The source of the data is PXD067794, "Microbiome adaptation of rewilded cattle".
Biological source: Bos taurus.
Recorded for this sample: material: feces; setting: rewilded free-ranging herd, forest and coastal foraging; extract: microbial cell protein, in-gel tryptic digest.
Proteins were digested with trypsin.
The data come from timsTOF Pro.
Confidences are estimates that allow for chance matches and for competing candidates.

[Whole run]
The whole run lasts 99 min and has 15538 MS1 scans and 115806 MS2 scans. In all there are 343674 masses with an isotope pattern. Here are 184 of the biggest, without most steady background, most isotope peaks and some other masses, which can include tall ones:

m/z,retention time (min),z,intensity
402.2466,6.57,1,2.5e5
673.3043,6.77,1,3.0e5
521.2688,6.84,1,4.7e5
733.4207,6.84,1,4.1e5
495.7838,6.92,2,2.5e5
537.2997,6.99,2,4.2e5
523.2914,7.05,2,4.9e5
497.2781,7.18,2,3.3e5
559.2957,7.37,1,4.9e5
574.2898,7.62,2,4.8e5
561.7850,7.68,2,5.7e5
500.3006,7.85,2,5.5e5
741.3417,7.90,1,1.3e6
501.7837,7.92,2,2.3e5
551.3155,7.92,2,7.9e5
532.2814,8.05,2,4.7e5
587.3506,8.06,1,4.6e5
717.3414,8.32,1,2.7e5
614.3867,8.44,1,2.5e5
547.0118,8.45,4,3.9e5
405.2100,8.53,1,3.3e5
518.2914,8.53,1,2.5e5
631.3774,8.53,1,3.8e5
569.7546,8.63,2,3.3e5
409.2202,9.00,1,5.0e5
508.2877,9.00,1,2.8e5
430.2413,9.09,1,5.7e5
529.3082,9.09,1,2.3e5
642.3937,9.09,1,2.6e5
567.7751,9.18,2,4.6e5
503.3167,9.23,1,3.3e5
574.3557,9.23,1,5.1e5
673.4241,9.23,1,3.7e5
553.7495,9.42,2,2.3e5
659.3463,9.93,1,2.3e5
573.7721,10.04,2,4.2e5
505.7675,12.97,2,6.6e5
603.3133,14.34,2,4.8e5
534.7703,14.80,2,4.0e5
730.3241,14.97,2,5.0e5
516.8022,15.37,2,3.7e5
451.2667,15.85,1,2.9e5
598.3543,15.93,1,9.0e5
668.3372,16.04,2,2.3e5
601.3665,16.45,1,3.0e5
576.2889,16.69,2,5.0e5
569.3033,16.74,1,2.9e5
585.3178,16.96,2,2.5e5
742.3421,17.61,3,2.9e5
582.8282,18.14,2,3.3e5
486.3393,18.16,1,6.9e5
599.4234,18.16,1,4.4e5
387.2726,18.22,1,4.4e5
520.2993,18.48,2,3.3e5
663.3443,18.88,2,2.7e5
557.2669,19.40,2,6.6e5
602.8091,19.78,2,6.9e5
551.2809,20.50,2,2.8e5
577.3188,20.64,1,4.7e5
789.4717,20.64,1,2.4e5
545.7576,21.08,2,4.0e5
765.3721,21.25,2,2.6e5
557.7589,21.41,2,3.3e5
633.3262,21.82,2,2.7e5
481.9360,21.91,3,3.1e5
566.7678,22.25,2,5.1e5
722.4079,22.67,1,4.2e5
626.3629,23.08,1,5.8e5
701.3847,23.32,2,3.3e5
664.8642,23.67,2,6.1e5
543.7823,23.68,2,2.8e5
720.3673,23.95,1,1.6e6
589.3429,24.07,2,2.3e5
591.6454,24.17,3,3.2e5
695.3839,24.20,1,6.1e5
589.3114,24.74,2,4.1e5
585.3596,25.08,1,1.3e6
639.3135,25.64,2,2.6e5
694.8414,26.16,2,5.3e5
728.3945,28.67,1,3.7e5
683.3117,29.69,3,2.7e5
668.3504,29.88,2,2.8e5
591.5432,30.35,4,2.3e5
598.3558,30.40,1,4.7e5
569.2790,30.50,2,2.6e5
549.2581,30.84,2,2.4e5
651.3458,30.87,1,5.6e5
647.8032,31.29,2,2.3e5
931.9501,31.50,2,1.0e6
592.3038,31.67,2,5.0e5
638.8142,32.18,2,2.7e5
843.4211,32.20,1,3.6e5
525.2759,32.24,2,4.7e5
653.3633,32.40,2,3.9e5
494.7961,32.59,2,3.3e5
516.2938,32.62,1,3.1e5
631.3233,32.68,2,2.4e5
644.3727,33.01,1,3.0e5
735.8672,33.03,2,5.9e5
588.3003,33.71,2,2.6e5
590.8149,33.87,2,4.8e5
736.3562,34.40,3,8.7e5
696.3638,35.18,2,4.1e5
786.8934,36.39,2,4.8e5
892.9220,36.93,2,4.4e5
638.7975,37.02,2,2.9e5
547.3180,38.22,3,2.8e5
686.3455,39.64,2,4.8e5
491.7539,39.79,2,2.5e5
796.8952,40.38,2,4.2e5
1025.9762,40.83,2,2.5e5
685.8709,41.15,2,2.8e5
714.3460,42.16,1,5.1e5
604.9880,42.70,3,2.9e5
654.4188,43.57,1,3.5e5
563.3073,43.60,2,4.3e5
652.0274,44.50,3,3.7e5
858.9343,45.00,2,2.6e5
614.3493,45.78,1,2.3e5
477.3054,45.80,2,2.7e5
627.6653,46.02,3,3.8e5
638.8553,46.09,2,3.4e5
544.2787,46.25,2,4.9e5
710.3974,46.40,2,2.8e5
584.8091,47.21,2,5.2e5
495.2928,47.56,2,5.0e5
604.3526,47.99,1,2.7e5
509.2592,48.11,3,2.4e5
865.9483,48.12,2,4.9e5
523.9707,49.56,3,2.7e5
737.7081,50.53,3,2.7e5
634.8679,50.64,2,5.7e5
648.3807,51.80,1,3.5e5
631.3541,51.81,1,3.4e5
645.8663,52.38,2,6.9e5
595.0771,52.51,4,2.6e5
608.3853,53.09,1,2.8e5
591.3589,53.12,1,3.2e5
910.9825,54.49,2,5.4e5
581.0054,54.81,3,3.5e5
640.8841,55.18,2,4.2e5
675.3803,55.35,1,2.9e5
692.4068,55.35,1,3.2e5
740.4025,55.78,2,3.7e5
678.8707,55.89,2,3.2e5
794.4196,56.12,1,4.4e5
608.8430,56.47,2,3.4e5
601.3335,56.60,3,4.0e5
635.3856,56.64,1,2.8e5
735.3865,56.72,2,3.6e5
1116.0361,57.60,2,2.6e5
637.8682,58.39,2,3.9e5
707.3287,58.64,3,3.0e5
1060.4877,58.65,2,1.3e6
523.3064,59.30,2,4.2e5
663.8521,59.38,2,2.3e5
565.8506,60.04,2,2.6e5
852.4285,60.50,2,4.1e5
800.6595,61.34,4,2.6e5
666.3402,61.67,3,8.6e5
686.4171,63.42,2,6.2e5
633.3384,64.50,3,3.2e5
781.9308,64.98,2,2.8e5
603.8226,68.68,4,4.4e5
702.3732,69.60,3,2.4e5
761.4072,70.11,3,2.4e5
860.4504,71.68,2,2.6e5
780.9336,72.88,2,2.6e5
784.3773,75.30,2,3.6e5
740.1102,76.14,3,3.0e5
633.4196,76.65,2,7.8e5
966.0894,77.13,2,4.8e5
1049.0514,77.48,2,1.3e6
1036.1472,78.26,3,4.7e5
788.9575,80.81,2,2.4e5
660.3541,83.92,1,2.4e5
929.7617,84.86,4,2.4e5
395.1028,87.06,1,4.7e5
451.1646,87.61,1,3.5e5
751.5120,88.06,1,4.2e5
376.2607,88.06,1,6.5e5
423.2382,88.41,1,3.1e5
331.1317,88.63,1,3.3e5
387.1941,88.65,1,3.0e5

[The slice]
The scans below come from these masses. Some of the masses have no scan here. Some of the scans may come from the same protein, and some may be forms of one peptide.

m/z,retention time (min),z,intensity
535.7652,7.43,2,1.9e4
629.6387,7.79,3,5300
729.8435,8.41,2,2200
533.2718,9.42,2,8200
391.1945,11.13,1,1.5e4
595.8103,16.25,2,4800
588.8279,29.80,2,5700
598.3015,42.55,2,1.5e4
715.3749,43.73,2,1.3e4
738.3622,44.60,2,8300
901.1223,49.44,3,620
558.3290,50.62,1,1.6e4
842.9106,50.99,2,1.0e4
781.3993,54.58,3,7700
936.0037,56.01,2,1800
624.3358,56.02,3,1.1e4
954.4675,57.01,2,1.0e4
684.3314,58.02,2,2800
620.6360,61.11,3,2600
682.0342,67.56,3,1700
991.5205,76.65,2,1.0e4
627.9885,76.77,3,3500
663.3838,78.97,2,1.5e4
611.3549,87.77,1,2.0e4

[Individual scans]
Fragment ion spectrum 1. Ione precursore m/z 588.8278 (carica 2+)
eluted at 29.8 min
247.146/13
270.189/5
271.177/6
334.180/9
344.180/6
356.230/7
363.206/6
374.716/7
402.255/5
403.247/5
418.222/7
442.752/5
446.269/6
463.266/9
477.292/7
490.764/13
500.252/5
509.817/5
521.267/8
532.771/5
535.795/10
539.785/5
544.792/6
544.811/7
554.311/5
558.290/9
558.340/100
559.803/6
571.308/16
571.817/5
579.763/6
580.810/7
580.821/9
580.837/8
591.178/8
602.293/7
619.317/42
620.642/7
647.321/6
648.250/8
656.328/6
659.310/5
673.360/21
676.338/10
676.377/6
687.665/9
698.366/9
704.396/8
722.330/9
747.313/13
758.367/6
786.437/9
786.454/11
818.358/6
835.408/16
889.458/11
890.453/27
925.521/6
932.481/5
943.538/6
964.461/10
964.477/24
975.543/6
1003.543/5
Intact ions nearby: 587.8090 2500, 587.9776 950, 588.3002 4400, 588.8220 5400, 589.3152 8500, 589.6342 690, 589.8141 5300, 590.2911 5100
Putative IDs:
- AYRLDGVNLR	99%
Fragment assignments:
558.340: y5
673.360: y6
786.454: y7
619.317: b5
676.338: b6
889.458: b8
271.177: y2-NH3
656.328: y6-NH3
925.521: y8-NH3
463.266: y8-NH3 2+
544.792: y9-NH3 2+
602.293: b5-NH3
659.310: b6-NH3

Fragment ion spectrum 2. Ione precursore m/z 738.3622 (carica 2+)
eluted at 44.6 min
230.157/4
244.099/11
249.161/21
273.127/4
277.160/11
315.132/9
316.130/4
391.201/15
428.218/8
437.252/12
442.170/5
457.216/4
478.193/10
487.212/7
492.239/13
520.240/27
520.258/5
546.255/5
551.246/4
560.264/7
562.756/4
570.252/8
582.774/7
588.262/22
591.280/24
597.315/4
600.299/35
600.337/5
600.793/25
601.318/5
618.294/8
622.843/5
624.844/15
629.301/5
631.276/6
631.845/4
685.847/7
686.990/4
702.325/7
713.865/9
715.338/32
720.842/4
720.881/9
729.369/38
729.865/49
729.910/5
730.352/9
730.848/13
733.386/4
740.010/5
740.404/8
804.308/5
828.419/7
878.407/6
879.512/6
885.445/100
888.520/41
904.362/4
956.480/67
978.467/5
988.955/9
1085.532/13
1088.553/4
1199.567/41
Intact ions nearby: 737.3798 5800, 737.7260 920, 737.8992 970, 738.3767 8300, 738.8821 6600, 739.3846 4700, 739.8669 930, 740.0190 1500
Putative IDs:
- YINEAGLDYYVR	99%
Fragment assignments:
437.252: y3
715.338: y5
828.419: y6
885.445: y7
956.480: y8
1085.532: y9
1199.567: y10
600.299: y10 2+
277.160: b2
391.201: b3
520.240: b4
591.280: b5
631.276: b6-NH3
249.161: a2
729.369: prec-H2O 2+
315.132: int NEA
729.865: prec-H2O 2+ isotope

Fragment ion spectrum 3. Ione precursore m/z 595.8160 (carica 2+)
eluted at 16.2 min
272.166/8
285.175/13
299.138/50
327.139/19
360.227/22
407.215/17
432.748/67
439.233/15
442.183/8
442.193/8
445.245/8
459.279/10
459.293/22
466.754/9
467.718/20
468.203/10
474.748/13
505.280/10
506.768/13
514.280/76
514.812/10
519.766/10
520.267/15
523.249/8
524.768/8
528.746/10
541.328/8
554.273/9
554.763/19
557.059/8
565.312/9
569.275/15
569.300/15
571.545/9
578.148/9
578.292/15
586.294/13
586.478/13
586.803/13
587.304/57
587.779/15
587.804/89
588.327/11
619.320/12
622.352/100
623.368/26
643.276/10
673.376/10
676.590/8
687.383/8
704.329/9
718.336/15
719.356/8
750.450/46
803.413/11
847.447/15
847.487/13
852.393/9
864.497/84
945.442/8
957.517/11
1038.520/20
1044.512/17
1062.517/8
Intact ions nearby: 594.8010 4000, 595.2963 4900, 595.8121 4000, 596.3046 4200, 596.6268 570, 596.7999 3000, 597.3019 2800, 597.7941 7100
Putative IDs:
- YYNKYVNVK	99%
Fragment assignments:
360.227: y3
459.293: y4
622.352: y5
750.450: y6
864.497: y7
432.748: y7 2+
514.280: y8 2+
327.139: b2
569.275: b4
945.442: b7
1044.512: b8
299.138: a2
586.803: prec-H2O 2+
587.304: prec-NH3 2+
505.280: int NKYV

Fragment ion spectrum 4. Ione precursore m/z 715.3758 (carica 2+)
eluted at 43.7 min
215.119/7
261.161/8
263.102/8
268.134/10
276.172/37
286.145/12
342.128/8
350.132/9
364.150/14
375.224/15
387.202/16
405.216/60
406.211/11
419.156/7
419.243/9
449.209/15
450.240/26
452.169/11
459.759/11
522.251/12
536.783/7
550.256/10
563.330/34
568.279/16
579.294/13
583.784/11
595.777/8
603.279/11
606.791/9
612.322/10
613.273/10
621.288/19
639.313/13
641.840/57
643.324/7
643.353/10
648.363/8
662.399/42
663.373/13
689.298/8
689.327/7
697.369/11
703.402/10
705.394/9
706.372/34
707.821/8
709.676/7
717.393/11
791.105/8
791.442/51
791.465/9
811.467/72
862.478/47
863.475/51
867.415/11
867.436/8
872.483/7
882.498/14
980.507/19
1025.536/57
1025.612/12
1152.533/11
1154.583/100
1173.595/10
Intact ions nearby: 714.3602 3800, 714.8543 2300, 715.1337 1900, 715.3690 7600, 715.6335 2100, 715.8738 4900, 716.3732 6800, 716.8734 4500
Putative IDs:
- FKEYAEVLFQR	99%
Fragment assignments:
450.240: y3
563.330: y4
662.399: y5
791.442: y6
862.478: y7
1025.536: y8
1154.583: y9
641.840: y10 2+
276.172: b2
405.216: b3
568.279: b4
639.313: b5
867.415: b7
980.507: b8
387.202: b3-H2O
550.256: b4-H2O
706.372: prec-H2O 2+
261.161: int LF
364.150: int EYA
863.475: y7 isotope

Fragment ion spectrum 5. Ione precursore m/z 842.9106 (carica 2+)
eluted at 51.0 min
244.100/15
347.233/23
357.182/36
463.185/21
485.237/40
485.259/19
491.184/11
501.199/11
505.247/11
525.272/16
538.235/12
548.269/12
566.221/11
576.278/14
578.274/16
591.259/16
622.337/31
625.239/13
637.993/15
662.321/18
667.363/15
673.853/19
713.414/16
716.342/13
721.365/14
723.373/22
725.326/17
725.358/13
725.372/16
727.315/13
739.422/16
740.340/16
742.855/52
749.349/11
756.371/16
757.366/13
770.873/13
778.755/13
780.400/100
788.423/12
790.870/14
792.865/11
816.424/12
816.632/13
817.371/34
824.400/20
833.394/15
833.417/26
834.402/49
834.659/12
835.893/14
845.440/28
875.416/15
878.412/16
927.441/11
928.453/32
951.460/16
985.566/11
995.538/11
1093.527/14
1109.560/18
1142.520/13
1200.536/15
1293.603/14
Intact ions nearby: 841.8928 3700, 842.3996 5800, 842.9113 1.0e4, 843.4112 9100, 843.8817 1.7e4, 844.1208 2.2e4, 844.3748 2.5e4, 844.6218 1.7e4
Putative IDs:
- TVM[Oxidation]DIDTLGTFNVSR	90%
Fragment assignments:
622.337: y5
723.373: y6
780.400: y7
1109.560: y10
742.855: y13 2+
463.185: b4
834.402: prec-NH3 2+

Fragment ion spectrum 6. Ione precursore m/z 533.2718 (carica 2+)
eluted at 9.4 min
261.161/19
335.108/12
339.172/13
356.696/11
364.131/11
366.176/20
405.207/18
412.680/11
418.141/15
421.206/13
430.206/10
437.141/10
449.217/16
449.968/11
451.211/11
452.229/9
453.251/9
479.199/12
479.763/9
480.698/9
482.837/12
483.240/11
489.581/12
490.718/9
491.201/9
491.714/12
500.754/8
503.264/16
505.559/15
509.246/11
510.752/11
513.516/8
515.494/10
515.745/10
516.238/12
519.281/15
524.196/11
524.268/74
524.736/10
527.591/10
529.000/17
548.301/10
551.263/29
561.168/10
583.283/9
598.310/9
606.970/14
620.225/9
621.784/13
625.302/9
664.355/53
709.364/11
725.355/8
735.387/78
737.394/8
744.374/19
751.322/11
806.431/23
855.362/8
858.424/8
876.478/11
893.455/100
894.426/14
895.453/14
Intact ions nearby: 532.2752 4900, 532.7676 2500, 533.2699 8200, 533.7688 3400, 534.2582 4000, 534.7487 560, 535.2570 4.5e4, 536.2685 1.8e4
Putative IDs: unidentified

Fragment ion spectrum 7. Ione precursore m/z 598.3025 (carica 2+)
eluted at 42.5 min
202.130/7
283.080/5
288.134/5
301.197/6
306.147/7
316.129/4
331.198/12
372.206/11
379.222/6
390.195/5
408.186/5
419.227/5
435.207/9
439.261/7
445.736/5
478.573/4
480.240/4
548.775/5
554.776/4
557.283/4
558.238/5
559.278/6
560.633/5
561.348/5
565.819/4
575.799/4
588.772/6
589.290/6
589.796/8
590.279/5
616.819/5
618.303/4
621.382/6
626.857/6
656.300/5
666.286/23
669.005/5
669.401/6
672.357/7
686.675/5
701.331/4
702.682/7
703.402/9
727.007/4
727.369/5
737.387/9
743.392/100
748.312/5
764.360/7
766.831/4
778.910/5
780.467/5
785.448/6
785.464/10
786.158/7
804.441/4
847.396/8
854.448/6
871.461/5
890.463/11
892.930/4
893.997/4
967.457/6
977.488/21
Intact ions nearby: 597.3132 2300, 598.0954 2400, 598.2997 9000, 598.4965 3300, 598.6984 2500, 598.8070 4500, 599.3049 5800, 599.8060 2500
Putative IDs:
- AFSFPSEVPSK	90%
Fragment assignments:
331.198: y3
743.392: y7
372.206: y7 2+
890.463: y8
445.736: y8 2+
977.488: y9
306.147: b3
480.240: y9-H2O 2+
288.134: b3-H2O
435.207: b4-H2O
847.396: b8-H2O
589.290: prec-H2O 2+
589.796: prec-NH3 2+

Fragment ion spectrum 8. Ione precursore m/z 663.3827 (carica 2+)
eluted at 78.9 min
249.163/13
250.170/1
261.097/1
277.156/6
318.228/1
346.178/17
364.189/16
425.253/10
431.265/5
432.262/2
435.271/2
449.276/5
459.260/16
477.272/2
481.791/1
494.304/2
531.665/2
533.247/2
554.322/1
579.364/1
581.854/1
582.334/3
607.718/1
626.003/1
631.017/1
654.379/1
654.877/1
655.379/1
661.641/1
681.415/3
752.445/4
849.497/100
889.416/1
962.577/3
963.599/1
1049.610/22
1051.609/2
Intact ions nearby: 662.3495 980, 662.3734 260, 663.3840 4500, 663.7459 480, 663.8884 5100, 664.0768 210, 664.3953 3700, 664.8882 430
Putative IDs:
- YLSIPAVFFLR	99%
Fragment assignments:
435.271: y3
582.334: y4
681.415: y5
752.445: y6
849.497: y7
425.253: y7 2+
962.577: y8
481.791: y8 2+
1049.610: y9
581.854: y10 2+
277.156: b2
364.189: b3
477.272: b4
346.178: b3-H2O
459.260: b4-H2O
249.163: a2
449.276: a4
654.379: prec-H2O 2+
654.877: prec-NH3 2+
655.379: prec-NH3 2+ isotope

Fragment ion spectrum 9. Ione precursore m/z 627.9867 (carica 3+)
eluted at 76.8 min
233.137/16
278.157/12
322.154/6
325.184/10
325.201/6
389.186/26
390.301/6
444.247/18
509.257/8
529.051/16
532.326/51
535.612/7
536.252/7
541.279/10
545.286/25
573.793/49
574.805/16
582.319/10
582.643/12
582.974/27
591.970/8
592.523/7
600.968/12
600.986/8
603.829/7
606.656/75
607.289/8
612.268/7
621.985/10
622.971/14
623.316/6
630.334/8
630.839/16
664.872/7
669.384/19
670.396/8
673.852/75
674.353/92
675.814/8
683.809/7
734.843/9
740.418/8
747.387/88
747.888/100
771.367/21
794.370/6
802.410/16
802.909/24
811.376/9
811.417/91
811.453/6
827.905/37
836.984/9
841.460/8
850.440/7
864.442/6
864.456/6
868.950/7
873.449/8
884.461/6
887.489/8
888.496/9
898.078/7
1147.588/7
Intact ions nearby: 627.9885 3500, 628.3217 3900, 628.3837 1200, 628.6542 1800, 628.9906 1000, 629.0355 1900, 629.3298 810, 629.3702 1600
Putative IDs:
- M[Oxidation]LQFSLGW[Oxidation]FAHPIFR	90%
Fragment assignments:
532.326: y4
669.384: y5
740.418: y6
887.489: y7
444.247: y7 2+
545.286: y8 2+
573.793: y9 2+
630.334: y10 2+
673.852: y11 2+
747.387: y12 2+
811.417: y13 2+
541.279: y13 3+
389.186: b3
536.252: b4
675.814: b11 2+
802.410: y13-H2O 2+
802.909: y13-NH3 2+
325.184: b3-CH4SO
606.656: prec-CH4SO 3+
621.985: prec-H2O 3+
674.353: y11 2+ isotope
747.888: y12 2+ isotope
888.496: y7 isotope

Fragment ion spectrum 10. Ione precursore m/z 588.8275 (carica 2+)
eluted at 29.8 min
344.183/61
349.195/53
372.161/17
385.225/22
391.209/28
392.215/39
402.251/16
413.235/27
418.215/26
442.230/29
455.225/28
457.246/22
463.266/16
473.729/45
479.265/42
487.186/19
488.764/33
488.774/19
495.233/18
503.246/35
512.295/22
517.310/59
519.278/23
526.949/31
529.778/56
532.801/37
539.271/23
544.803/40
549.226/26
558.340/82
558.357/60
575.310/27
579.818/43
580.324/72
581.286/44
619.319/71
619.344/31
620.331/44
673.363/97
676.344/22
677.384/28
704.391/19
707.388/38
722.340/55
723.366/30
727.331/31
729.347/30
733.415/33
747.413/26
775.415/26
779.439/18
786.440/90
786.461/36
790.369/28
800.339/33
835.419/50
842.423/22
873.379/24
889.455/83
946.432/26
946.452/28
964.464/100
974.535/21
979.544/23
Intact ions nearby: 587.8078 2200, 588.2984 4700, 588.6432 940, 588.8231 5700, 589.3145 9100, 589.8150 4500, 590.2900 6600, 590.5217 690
The same precursor as scan 1 and at about the same time. Shared peaks include that scan's b5, b6, b8, y5, y6 and y7.
Putative IDs:
- AYRLDGVNLR	99%
Fragment assignments:
402.251: y3
558.340: y5
673.363: y6
786.440: y7
391.209: b3
619.319: b5
676.344: b6
775.415: b7
889.455: b8
385.225: y3-NH3
463.266: y8-NH3 2+
544.803: y9-NH3 2+
747.413: a7
579.818: prec-H2O 2+
580.324: prec-NH3 2+

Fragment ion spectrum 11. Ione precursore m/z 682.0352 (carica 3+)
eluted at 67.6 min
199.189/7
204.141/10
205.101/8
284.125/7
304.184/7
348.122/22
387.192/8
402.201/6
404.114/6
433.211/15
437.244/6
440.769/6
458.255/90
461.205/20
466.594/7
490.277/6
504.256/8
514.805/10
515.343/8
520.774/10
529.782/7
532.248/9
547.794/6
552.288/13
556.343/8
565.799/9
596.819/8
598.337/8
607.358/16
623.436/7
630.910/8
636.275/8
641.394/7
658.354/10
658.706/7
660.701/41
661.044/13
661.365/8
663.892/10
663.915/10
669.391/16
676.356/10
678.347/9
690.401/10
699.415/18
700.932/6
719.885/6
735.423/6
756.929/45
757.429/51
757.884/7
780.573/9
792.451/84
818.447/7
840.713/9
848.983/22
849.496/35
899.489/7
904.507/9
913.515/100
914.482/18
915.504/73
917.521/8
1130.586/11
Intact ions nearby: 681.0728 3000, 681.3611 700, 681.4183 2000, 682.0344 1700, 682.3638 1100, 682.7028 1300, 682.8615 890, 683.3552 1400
Putative IDs:
- AM[Oxidation]EIADALGKIPQTVLW[Oxidation]R	70%
Fragment assignments:
490.277: y3
690.401: y5
818.447: y6
915.504: y7
458.255: y7 2+
514.805: y8 2+
607.358: y10 2+
663.892: y11 2+
699.415: y12 2+
756.929: y13 2+
792.451: y14 2+
848.983: y15 2+
913.515: y16 2+
658.354: y17 3+
348.122: b3
461.205: b4
532.248: b5
904.507: y16-H2O 2+
284.125: b3-CH4SO
433.211: a4
660.701: prec-CH4SO 3+
676.356: prec-NH3 3+
757.429: y13 2+ isotope

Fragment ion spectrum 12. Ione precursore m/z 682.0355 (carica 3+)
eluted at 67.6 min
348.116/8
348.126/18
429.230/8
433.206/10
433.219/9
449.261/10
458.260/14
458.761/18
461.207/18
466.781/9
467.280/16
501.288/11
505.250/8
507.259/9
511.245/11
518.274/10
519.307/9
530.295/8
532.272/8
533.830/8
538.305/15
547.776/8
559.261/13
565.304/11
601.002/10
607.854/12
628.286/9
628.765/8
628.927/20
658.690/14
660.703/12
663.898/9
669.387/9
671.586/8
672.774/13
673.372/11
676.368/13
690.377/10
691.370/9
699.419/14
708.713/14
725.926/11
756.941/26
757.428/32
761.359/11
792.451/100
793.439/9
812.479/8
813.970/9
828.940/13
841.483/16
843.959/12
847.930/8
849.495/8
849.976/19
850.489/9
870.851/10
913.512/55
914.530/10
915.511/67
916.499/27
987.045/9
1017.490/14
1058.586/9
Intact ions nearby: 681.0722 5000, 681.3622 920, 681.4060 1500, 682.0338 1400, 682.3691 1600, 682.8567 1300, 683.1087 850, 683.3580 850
Putative IDs:
- AM[Oxidation]EIADALGKIPQTVLW[Oxidation]R	40%
Fragment assignments:
915.511: y7
458.260: y7 2+
663.898: y11 2+
699.419: y12 2+
756.941: y13 2+
792.451: y14 2+
913.512: y16 2+
987.045: y17 2+
348.126: b3
461.207: b4
565.304: b11 2+
673.372: y5-NH3
449.261: y7-H2O 2+
660.703: prec-CH4SO 3+
676.368: prec-NH3 3+

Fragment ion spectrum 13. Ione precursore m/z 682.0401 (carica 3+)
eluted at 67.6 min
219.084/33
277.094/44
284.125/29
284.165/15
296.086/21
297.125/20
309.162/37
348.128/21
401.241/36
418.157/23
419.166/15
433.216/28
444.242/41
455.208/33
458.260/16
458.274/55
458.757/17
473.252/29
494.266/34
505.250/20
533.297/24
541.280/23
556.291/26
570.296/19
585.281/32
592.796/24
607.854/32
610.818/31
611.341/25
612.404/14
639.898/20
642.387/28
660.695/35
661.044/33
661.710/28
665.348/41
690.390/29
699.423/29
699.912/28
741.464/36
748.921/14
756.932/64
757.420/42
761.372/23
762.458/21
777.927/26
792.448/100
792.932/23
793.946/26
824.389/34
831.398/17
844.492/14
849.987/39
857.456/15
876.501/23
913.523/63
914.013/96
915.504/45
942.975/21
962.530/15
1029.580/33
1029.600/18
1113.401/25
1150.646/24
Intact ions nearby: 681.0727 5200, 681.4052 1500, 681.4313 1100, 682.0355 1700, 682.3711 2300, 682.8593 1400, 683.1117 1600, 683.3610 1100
Putative IDs:
- AM[Oxidation]EIADALGKIPQTVLW[Oxidation]R	35%
Fragment assignments:
690.390: y5
915.504: y7
458.260: y7 2+
699.423: y12 2+
756.932: y13 2+
792.448: y14 2+
913.523: y16 2+
219.084: b2
348.128: b3
831.398: b8
777.927: b15 2+
473.252: y3-NH3
284.125: b3-CH4SO
556.291: b11-H2O 2+
458.757: y7 2+ isotope

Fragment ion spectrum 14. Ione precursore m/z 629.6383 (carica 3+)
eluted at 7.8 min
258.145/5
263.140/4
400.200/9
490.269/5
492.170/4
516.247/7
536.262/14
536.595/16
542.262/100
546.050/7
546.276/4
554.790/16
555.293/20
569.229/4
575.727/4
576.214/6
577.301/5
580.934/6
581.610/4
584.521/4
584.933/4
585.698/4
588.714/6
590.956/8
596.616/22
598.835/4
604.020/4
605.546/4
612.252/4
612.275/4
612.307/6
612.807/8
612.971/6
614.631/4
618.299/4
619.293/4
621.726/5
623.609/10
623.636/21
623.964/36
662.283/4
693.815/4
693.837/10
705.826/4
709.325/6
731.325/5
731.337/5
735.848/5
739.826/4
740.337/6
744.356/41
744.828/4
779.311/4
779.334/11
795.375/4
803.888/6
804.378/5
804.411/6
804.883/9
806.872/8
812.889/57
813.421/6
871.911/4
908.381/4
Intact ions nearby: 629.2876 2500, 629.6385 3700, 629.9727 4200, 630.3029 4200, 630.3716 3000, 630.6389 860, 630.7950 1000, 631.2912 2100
Putative IDs:
- VYHTYDEKYRQEQK	99%
Fragment assignments:
490.269: y7 2+
554.790: y8 2+
612.307: y9 2+
693.837: y10 2+
744.356: y11 2+
812.889: y12 2+
542.262: y12 3+
596.616: y13 3+
263.140: b2
400.200: b3
779.334: b6
908.381: b7
806.872: b12 2+
258.145: y2-NH3
546.276: y8-NH3 2+
735.848: y11-NH3 2+
803.888: y12-H2O 2+
804.378: y12-NH3 2+
623.636: prec-H2O 3+
623.964: prec-NH3 3+
555.293: y8 2+ isotope
612.807: y9 2+ isotope
804.883: y12-NH3 2+ isotope

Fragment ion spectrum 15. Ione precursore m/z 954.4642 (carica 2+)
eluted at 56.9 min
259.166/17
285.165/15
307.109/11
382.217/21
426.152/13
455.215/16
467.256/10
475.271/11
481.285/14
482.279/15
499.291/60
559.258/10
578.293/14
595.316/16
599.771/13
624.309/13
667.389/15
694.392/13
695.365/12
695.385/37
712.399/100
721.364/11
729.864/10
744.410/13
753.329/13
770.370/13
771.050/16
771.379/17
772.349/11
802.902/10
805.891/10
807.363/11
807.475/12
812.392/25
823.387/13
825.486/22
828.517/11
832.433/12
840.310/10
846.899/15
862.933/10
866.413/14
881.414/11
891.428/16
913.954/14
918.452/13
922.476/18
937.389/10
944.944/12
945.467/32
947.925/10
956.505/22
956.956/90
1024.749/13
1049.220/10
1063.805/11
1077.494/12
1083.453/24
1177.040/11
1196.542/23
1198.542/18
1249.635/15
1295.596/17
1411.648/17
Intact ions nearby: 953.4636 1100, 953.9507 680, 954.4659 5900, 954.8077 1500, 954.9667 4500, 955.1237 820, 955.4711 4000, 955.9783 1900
Putative IDs:
- GAGVTLNVLEM[Oxidation]SSEDLEK	90%
Fragment assignments:
807.363: y7
1083.453: y9
1196.542: y10
1295.596: y11
812.392: y14 2+
499.291: b6
712.399: b8
825.486: b9
937.389: y8-NH3
481.285: b6-H2O
595.316: b7-H2O
694.392: b8-H2O
695.365: b8-NH3
807.475: b9-H2O
945.467: prec-H2O 2+

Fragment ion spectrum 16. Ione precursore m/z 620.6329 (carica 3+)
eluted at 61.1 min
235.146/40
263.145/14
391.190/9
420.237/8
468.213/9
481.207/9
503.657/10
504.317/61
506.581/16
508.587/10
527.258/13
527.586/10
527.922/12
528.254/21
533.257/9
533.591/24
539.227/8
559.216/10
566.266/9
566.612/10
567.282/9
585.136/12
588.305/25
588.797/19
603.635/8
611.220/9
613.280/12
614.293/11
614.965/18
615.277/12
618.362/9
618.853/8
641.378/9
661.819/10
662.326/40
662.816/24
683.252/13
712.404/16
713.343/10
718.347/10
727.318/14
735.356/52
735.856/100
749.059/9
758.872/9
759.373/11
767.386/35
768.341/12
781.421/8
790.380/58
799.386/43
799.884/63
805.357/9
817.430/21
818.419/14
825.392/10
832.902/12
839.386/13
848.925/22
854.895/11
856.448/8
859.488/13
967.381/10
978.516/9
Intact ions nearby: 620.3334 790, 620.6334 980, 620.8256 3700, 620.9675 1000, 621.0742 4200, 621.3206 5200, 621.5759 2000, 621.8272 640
Putative IDs:
- YVQFM[Oxidation]GGW[Oxidation]FAHPIFK	70%
Fragment assignments:
504.317: y4
641.378: y5
712.404: y6
859.488: y7
588.305: y10 2+
661.819: y11 2+
735.356: y12 2+
799.386: y13 2+
533.257: y13 3+
848.925: y14 2+
391.190: b3
727.318: b12 2+
767.386: y13-CH4SO 2+
235.146: a2
614.965: prec-NH3 3+
799.884: y13 2+ isotope

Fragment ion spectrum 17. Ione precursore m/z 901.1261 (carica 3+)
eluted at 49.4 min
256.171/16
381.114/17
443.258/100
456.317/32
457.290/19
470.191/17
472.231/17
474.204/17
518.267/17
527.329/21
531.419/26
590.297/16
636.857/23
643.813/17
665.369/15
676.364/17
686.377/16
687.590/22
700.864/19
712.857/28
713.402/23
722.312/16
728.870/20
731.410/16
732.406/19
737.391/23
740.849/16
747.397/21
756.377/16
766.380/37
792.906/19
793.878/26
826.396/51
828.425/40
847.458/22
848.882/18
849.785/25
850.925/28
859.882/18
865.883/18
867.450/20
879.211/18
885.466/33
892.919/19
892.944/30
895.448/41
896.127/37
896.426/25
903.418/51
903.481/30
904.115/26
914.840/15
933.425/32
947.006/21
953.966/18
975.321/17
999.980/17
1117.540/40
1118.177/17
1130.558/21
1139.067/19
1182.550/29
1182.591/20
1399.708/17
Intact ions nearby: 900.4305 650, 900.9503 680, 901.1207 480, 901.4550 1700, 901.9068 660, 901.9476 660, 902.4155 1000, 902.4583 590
Putative IDs:
- LLIEM[Oxidation]EQRLEQGQAIDDLM[Oxidation]PAQK	90%
Fragment assignments:
443.258: y4
590.297: y5
933.425: y8
1117.540: y10
1399.708: b11
728.870: b12 2+
792.906: b13 2+
828.425: b14 2+
999.980: b17 2+
895.448: prec-NH3 3+

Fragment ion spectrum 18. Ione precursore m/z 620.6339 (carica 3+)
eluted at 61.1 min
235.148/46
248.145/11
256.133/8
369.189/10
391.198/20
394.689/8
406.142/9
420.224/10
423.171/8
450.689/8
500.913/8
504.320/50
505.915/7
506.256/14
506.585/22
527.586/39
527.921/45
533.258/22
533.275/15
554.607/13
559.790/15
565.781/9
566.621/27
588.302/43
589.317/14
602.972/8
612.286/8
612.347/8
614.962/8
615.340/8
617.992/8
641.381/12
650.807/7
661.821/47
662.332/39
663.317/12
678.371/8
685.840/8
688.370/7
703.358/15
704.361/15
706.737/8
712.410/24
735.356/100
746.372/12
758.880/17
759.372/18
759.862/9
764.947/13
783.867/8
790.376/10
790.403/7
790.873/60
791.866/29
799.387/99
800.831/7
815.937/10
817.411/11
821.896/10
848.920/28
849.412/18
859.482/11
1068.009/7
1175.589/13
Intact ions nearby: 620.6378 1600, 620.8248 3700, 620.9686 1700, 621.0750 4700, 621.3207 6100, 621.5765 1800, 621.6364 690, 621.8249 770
Putative IDs:
- YVQFM[Oxidation]GGW[Oxidation]FAHPIFK	75%
Fragment assignments:
504.320: y4
641.381: y5
712.410: y6
859.482: y7
559.790: y9 2+
1175.589: y10
588.302: y10 2+
661.821: y11 2+
735.356: y12 2+
799.387: y13 2+
533.258: y13 3+
848.920: y14 2+
391.198: b3
783.867: b13 2+
703.358: y12-CH4SO 2+
790.873: y13-NH3 2+
235.148: a2
614.962: prec-NH3 3+
423.171: int QFM[Oxidation]

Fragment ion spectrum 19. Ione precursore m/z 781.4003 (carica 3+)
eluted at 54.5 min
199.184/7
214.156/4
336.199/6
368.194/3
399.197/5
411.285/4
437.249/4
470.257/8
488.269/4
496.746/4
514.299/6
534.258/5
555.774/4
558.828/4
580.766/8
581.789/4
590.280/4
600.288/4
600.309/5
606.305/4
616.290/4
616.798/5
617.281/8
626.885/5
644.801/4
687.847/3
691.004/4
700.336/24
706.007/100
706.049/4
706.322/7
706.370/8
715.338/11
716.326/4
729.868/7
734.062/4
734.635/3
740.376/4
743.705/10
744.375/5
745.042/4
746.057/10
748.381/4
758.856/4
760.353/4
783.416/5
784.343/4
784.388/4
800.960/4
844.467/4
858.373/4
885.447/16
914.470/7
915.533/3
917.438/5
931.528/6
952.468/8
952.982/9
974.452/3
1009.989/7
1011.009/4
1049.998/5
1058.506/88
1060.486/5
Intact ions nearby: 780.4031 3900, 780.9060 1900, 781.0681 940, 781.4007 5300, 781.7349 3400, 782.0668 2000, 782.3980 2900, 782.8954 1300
Relative to scan 2, the neutral mass is about 866.47 Da heavier. The peaks in common include that scan's y3, y5, y7 and y10 2+.
Putative IDs:
- ILPDGTNRYINEAGLDYYVR	90%
Fragment assignments:
437.249: y3
600.309: y4
715.338: y5
885.447: y7
600.288: y10 2+
952.468: y16 2+
1009.989: y17 2+
1058.506: y18 2+
706.007: y18 3+
743.705: y19 3+
534.258: y9-H2O 2+
1049.998: y18-NH3 2+
199.184: a2

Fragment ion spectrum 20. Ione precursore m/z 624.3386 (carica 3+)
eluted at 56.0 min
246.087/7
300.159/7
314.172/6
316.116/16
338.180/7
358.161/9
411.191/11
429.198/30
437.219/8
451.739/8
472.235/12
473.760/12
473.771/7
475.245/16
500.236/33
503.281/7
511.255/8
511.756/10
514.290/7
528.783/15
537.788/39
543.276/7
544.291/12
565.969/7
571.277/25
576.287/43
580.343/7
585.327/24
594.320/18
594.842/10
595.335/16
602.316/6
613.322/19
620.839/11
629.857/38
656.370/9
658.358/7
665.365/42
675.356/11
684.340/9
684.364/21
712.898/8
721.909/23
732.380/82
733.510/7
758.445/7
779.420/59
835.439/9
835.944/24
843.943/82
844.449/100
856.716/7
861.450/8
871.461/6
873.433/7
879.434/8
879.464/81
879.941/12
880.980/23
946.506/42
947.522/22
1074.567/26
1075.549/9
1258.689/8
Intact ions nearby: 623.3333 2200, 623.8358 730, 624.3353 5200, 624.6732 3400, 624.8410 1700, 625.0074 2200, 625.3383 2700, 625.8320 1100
Putative IDs:
- IAEDLAALQTLGVTHYR	99%
Fragment assignments:
338.180: y2
475.245: y3
576.287: y4
675.356: y5
732.380: y6
946.506: y8
473.760: y8 2+
1074.567: y9
537.788: y9 2+
594.320: y10 2+
1258.689: y11
629.857: y11 2+
665.365: y12 2+
721.909: y13 2+
779.420: y14 2+
843.943: y15 2+
879.464: y16 2+
314.172: b3
429.198: b4
613.322: b6
684.364: b7
528.783: y9-H2O 2+
585.327: y10-H2O 2+
620.839: y11-H2O 2+
656.370: y12-H2O 2+
712.898: y13-H2O 2+
835.439: y15-NH3 2+
411.191: b4-H2O
316.116: int AED
358.161: int EDL
844.449: y15 2+ isotope

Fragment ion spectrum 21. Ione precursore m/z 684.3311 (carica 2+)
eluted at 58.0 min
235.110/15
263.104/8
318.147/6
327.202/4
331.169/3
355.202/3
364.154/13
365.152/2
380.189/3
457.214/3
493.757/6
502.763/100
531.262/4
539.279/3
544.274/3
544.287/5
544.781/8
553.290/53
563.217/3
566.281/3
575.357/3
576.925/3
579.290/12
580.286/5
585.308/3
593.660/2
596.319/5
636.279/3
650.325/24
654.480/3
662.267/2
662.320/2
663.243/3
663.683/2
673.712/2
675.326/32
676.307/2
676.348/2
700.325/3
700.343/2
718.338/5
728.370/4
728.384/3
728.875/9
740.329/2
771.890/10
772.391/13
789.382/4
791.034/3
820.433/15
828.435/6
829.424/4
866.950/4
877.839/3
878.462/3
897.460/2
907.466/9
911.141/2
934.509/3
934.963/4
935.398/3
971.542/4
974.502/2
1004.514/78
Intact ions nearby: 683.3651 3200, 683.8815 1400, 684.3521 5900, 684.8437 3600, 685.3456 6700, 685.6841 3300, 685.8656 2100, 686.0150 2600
Putative IDs:
- DFTPSGIAGAFQ[Deamidated]R	95%
Fragment assignments:
579.290: y5
650.325: y6
820.433: y8
907.466: y9
1004.514: y10
502.763: y10 2+
553.290: y11 2+
263.104: b2
364.154: b3
718.338: b7
789.382: b8
493.757: y10-H2O 2+
544.274: y11-H2O 2+
544.781: y11-NH3 2+
700.325: b7-H2O
235.110: a2
675.326: prec-H2O 2+

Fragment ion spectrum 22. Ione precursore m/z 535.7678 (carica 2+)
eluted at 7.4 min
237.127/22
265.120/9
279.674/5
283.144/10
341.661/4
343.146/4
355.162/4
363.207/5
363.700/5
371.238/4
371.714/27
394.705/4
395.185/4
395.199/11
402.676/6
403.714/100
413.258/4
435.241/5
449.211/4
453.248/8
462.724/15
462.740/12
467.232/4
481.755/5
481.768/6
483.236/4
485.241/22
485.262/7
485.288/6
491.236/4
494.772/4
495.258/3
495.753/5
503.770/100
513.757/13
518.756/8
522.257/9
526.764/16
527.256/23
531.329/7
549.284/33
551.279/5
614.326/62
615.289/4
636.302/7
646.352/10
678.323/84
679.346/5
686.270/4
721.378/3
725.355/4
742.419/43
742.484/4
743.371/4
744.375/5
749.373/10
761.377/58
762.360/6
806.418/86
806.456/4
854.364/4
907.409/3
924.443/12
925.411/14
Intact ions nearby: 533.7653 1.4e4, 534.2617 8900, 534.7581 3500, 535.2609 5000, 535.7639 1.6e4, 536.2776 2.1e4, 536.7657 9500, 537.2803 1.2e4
Putative IDs:
- TYKENIM[Oxidation]R	99%
Fragment assignments:
435.241: y3
549.284: y4
678.323: y5
806.418: y6
403.714: y6 2+
485.241: y7 2+
265.120: b2
522.257: b4
636.302: b5
749.373: b6
371.238: y3-CH4SO
485.288: y4-CH4SO
614.326: y5-CH4SO
742.419: y6-CH4SO
371.714: y6-CH4SO 2+
394.705: y6-H2O 2+
395.199: y6-NH3 2+
453.248: y7-CH4SO 2+
237.127: a2
503.770: prec-CH4SO 2+
526.764: prec-H2O 2+
527.256: prec-NH3 2+

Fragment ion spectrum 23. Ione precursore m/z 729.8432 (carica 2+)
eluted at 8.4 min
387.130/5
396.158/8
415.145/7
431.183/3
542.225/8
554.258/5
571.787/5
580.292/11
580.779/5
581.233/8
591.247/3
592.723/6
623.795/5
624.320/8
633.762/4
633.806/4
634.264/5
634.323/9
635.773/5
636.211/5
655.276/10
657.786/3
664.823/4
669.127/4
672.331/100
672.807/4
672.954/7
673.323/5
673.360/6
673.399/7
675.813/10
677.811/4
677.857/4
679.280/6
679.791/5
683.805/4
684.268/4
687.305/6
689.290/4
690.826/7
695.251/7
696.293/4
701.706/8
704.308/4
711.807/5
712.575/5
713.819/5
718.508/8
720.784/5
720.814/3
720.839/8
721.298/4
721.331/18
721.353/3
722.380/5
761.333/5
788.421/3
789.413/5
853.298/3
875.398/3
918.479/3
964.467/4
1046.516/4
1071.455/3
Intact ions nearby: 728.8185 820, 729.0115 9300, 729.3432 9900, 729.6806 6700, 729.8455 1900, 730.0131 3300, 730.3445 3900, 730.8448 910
Putative IDs:
- DPSNQEDVEAAKR	98%
Fragment assignments:
673.399: y6
788.421: y7
580.292: y10 2+
623.795: y11 2+
672.331: y12 2+
542.225: b5
396.158: b4-H2O
634.264: b12-NH3 2+
720.839: prec-H2O 2+
721.331: prec-NH3 2+

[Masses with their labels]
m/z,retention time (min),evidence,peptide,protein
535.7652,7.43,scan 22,TYKENIM[Oxidation]R,UGT1A6
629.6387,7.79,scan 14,VYHTYDEKYRQEQK,LCT
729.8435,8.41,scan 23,DPSNQEDVEAAKR,LCT
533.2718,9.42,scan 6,unlabelled,-
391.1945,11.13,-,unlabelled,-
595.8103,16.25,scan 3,YYNKYVNVK,ATP5MF
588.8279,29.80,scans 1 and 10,AYRLDGVNLR,LCT
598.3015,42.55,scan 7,AFSFPSEVPSK,LCT
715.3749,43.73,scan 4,FKEYAEVLFQR,LCT
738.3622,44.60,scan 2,YINEAGLDYYVR,LCT
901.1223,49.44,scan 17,LLIEM[Oxidation]EQRLEQGQAIDDLM[Oxidation]PAQK,CKB
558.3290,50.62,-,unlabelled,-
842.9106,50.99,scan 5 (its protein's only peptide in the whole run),TVM[Oxidation]DIDTLGTFNVSR,DECR2 (rests on one peptide)
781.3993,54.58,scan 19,ILPDGTNRYINEAGLDYYVR,LCT
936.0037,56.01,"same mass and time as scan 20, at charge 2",IAEDLAALQTLGVTHYR,LCT
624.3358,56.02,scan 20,IAEDLAALQTLGVTHYR,LCT
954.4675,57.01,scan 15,GAGVTLNVLEM[Oxidation]SSEDLEK,UGT1A6
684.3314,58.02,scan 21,DFTPSGIAGAFQ[Deamidated]R,ATP5MF
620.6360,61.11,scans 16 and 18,YVQFM[Oxidation]GGW[Oxidation]FAHPIFK (uncertain),"LCT, if the peptide is right"
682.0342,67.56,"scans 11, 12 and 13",AM[Oxidation]EIADALGKIPQTVLW[Oxidation]R (uncertain),"UGT1A6, if the peptide is right"
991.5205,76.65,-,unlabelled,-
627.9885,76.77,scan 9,M[Oxidation]LQFSLGW[Oxidation]FAHPIFR,LCT
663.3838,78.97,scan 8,YLSIPAVFFLR,UGT1A6
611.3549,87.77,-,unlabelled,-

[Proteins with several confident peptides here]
- Scans 1, 2, 4, 7, 9, 10, 14, 19, 20 and 23: 9 peptides of Lactase/phlorizin hydrolase (LCT, E1BK89). These scans cover residues 871-881, 1106-1119, 1147-1161, 1303-1312, 1433-1449, 1457-1476, 1516-1526 and 1608-1620 of its 1928 residues. Scans 16 and 18 may belong here too.
- Scans 3 and 21: 2 peptides of ATP synthase F(0) complex subunit f, mitochondrial (ATP5MF, Q28851). These scans cover residues 28-40 and 45-53 of its 88 residues.
- Scans 8, 15 and 22: 3 peptides of glucuronosyltransferase (UGT1A6, A0AAA9T4Q6). These scans cover residues 184-194, 429-446 and 456-463 of its 554 residues. Scans 11, 12 and 13 may belong here too.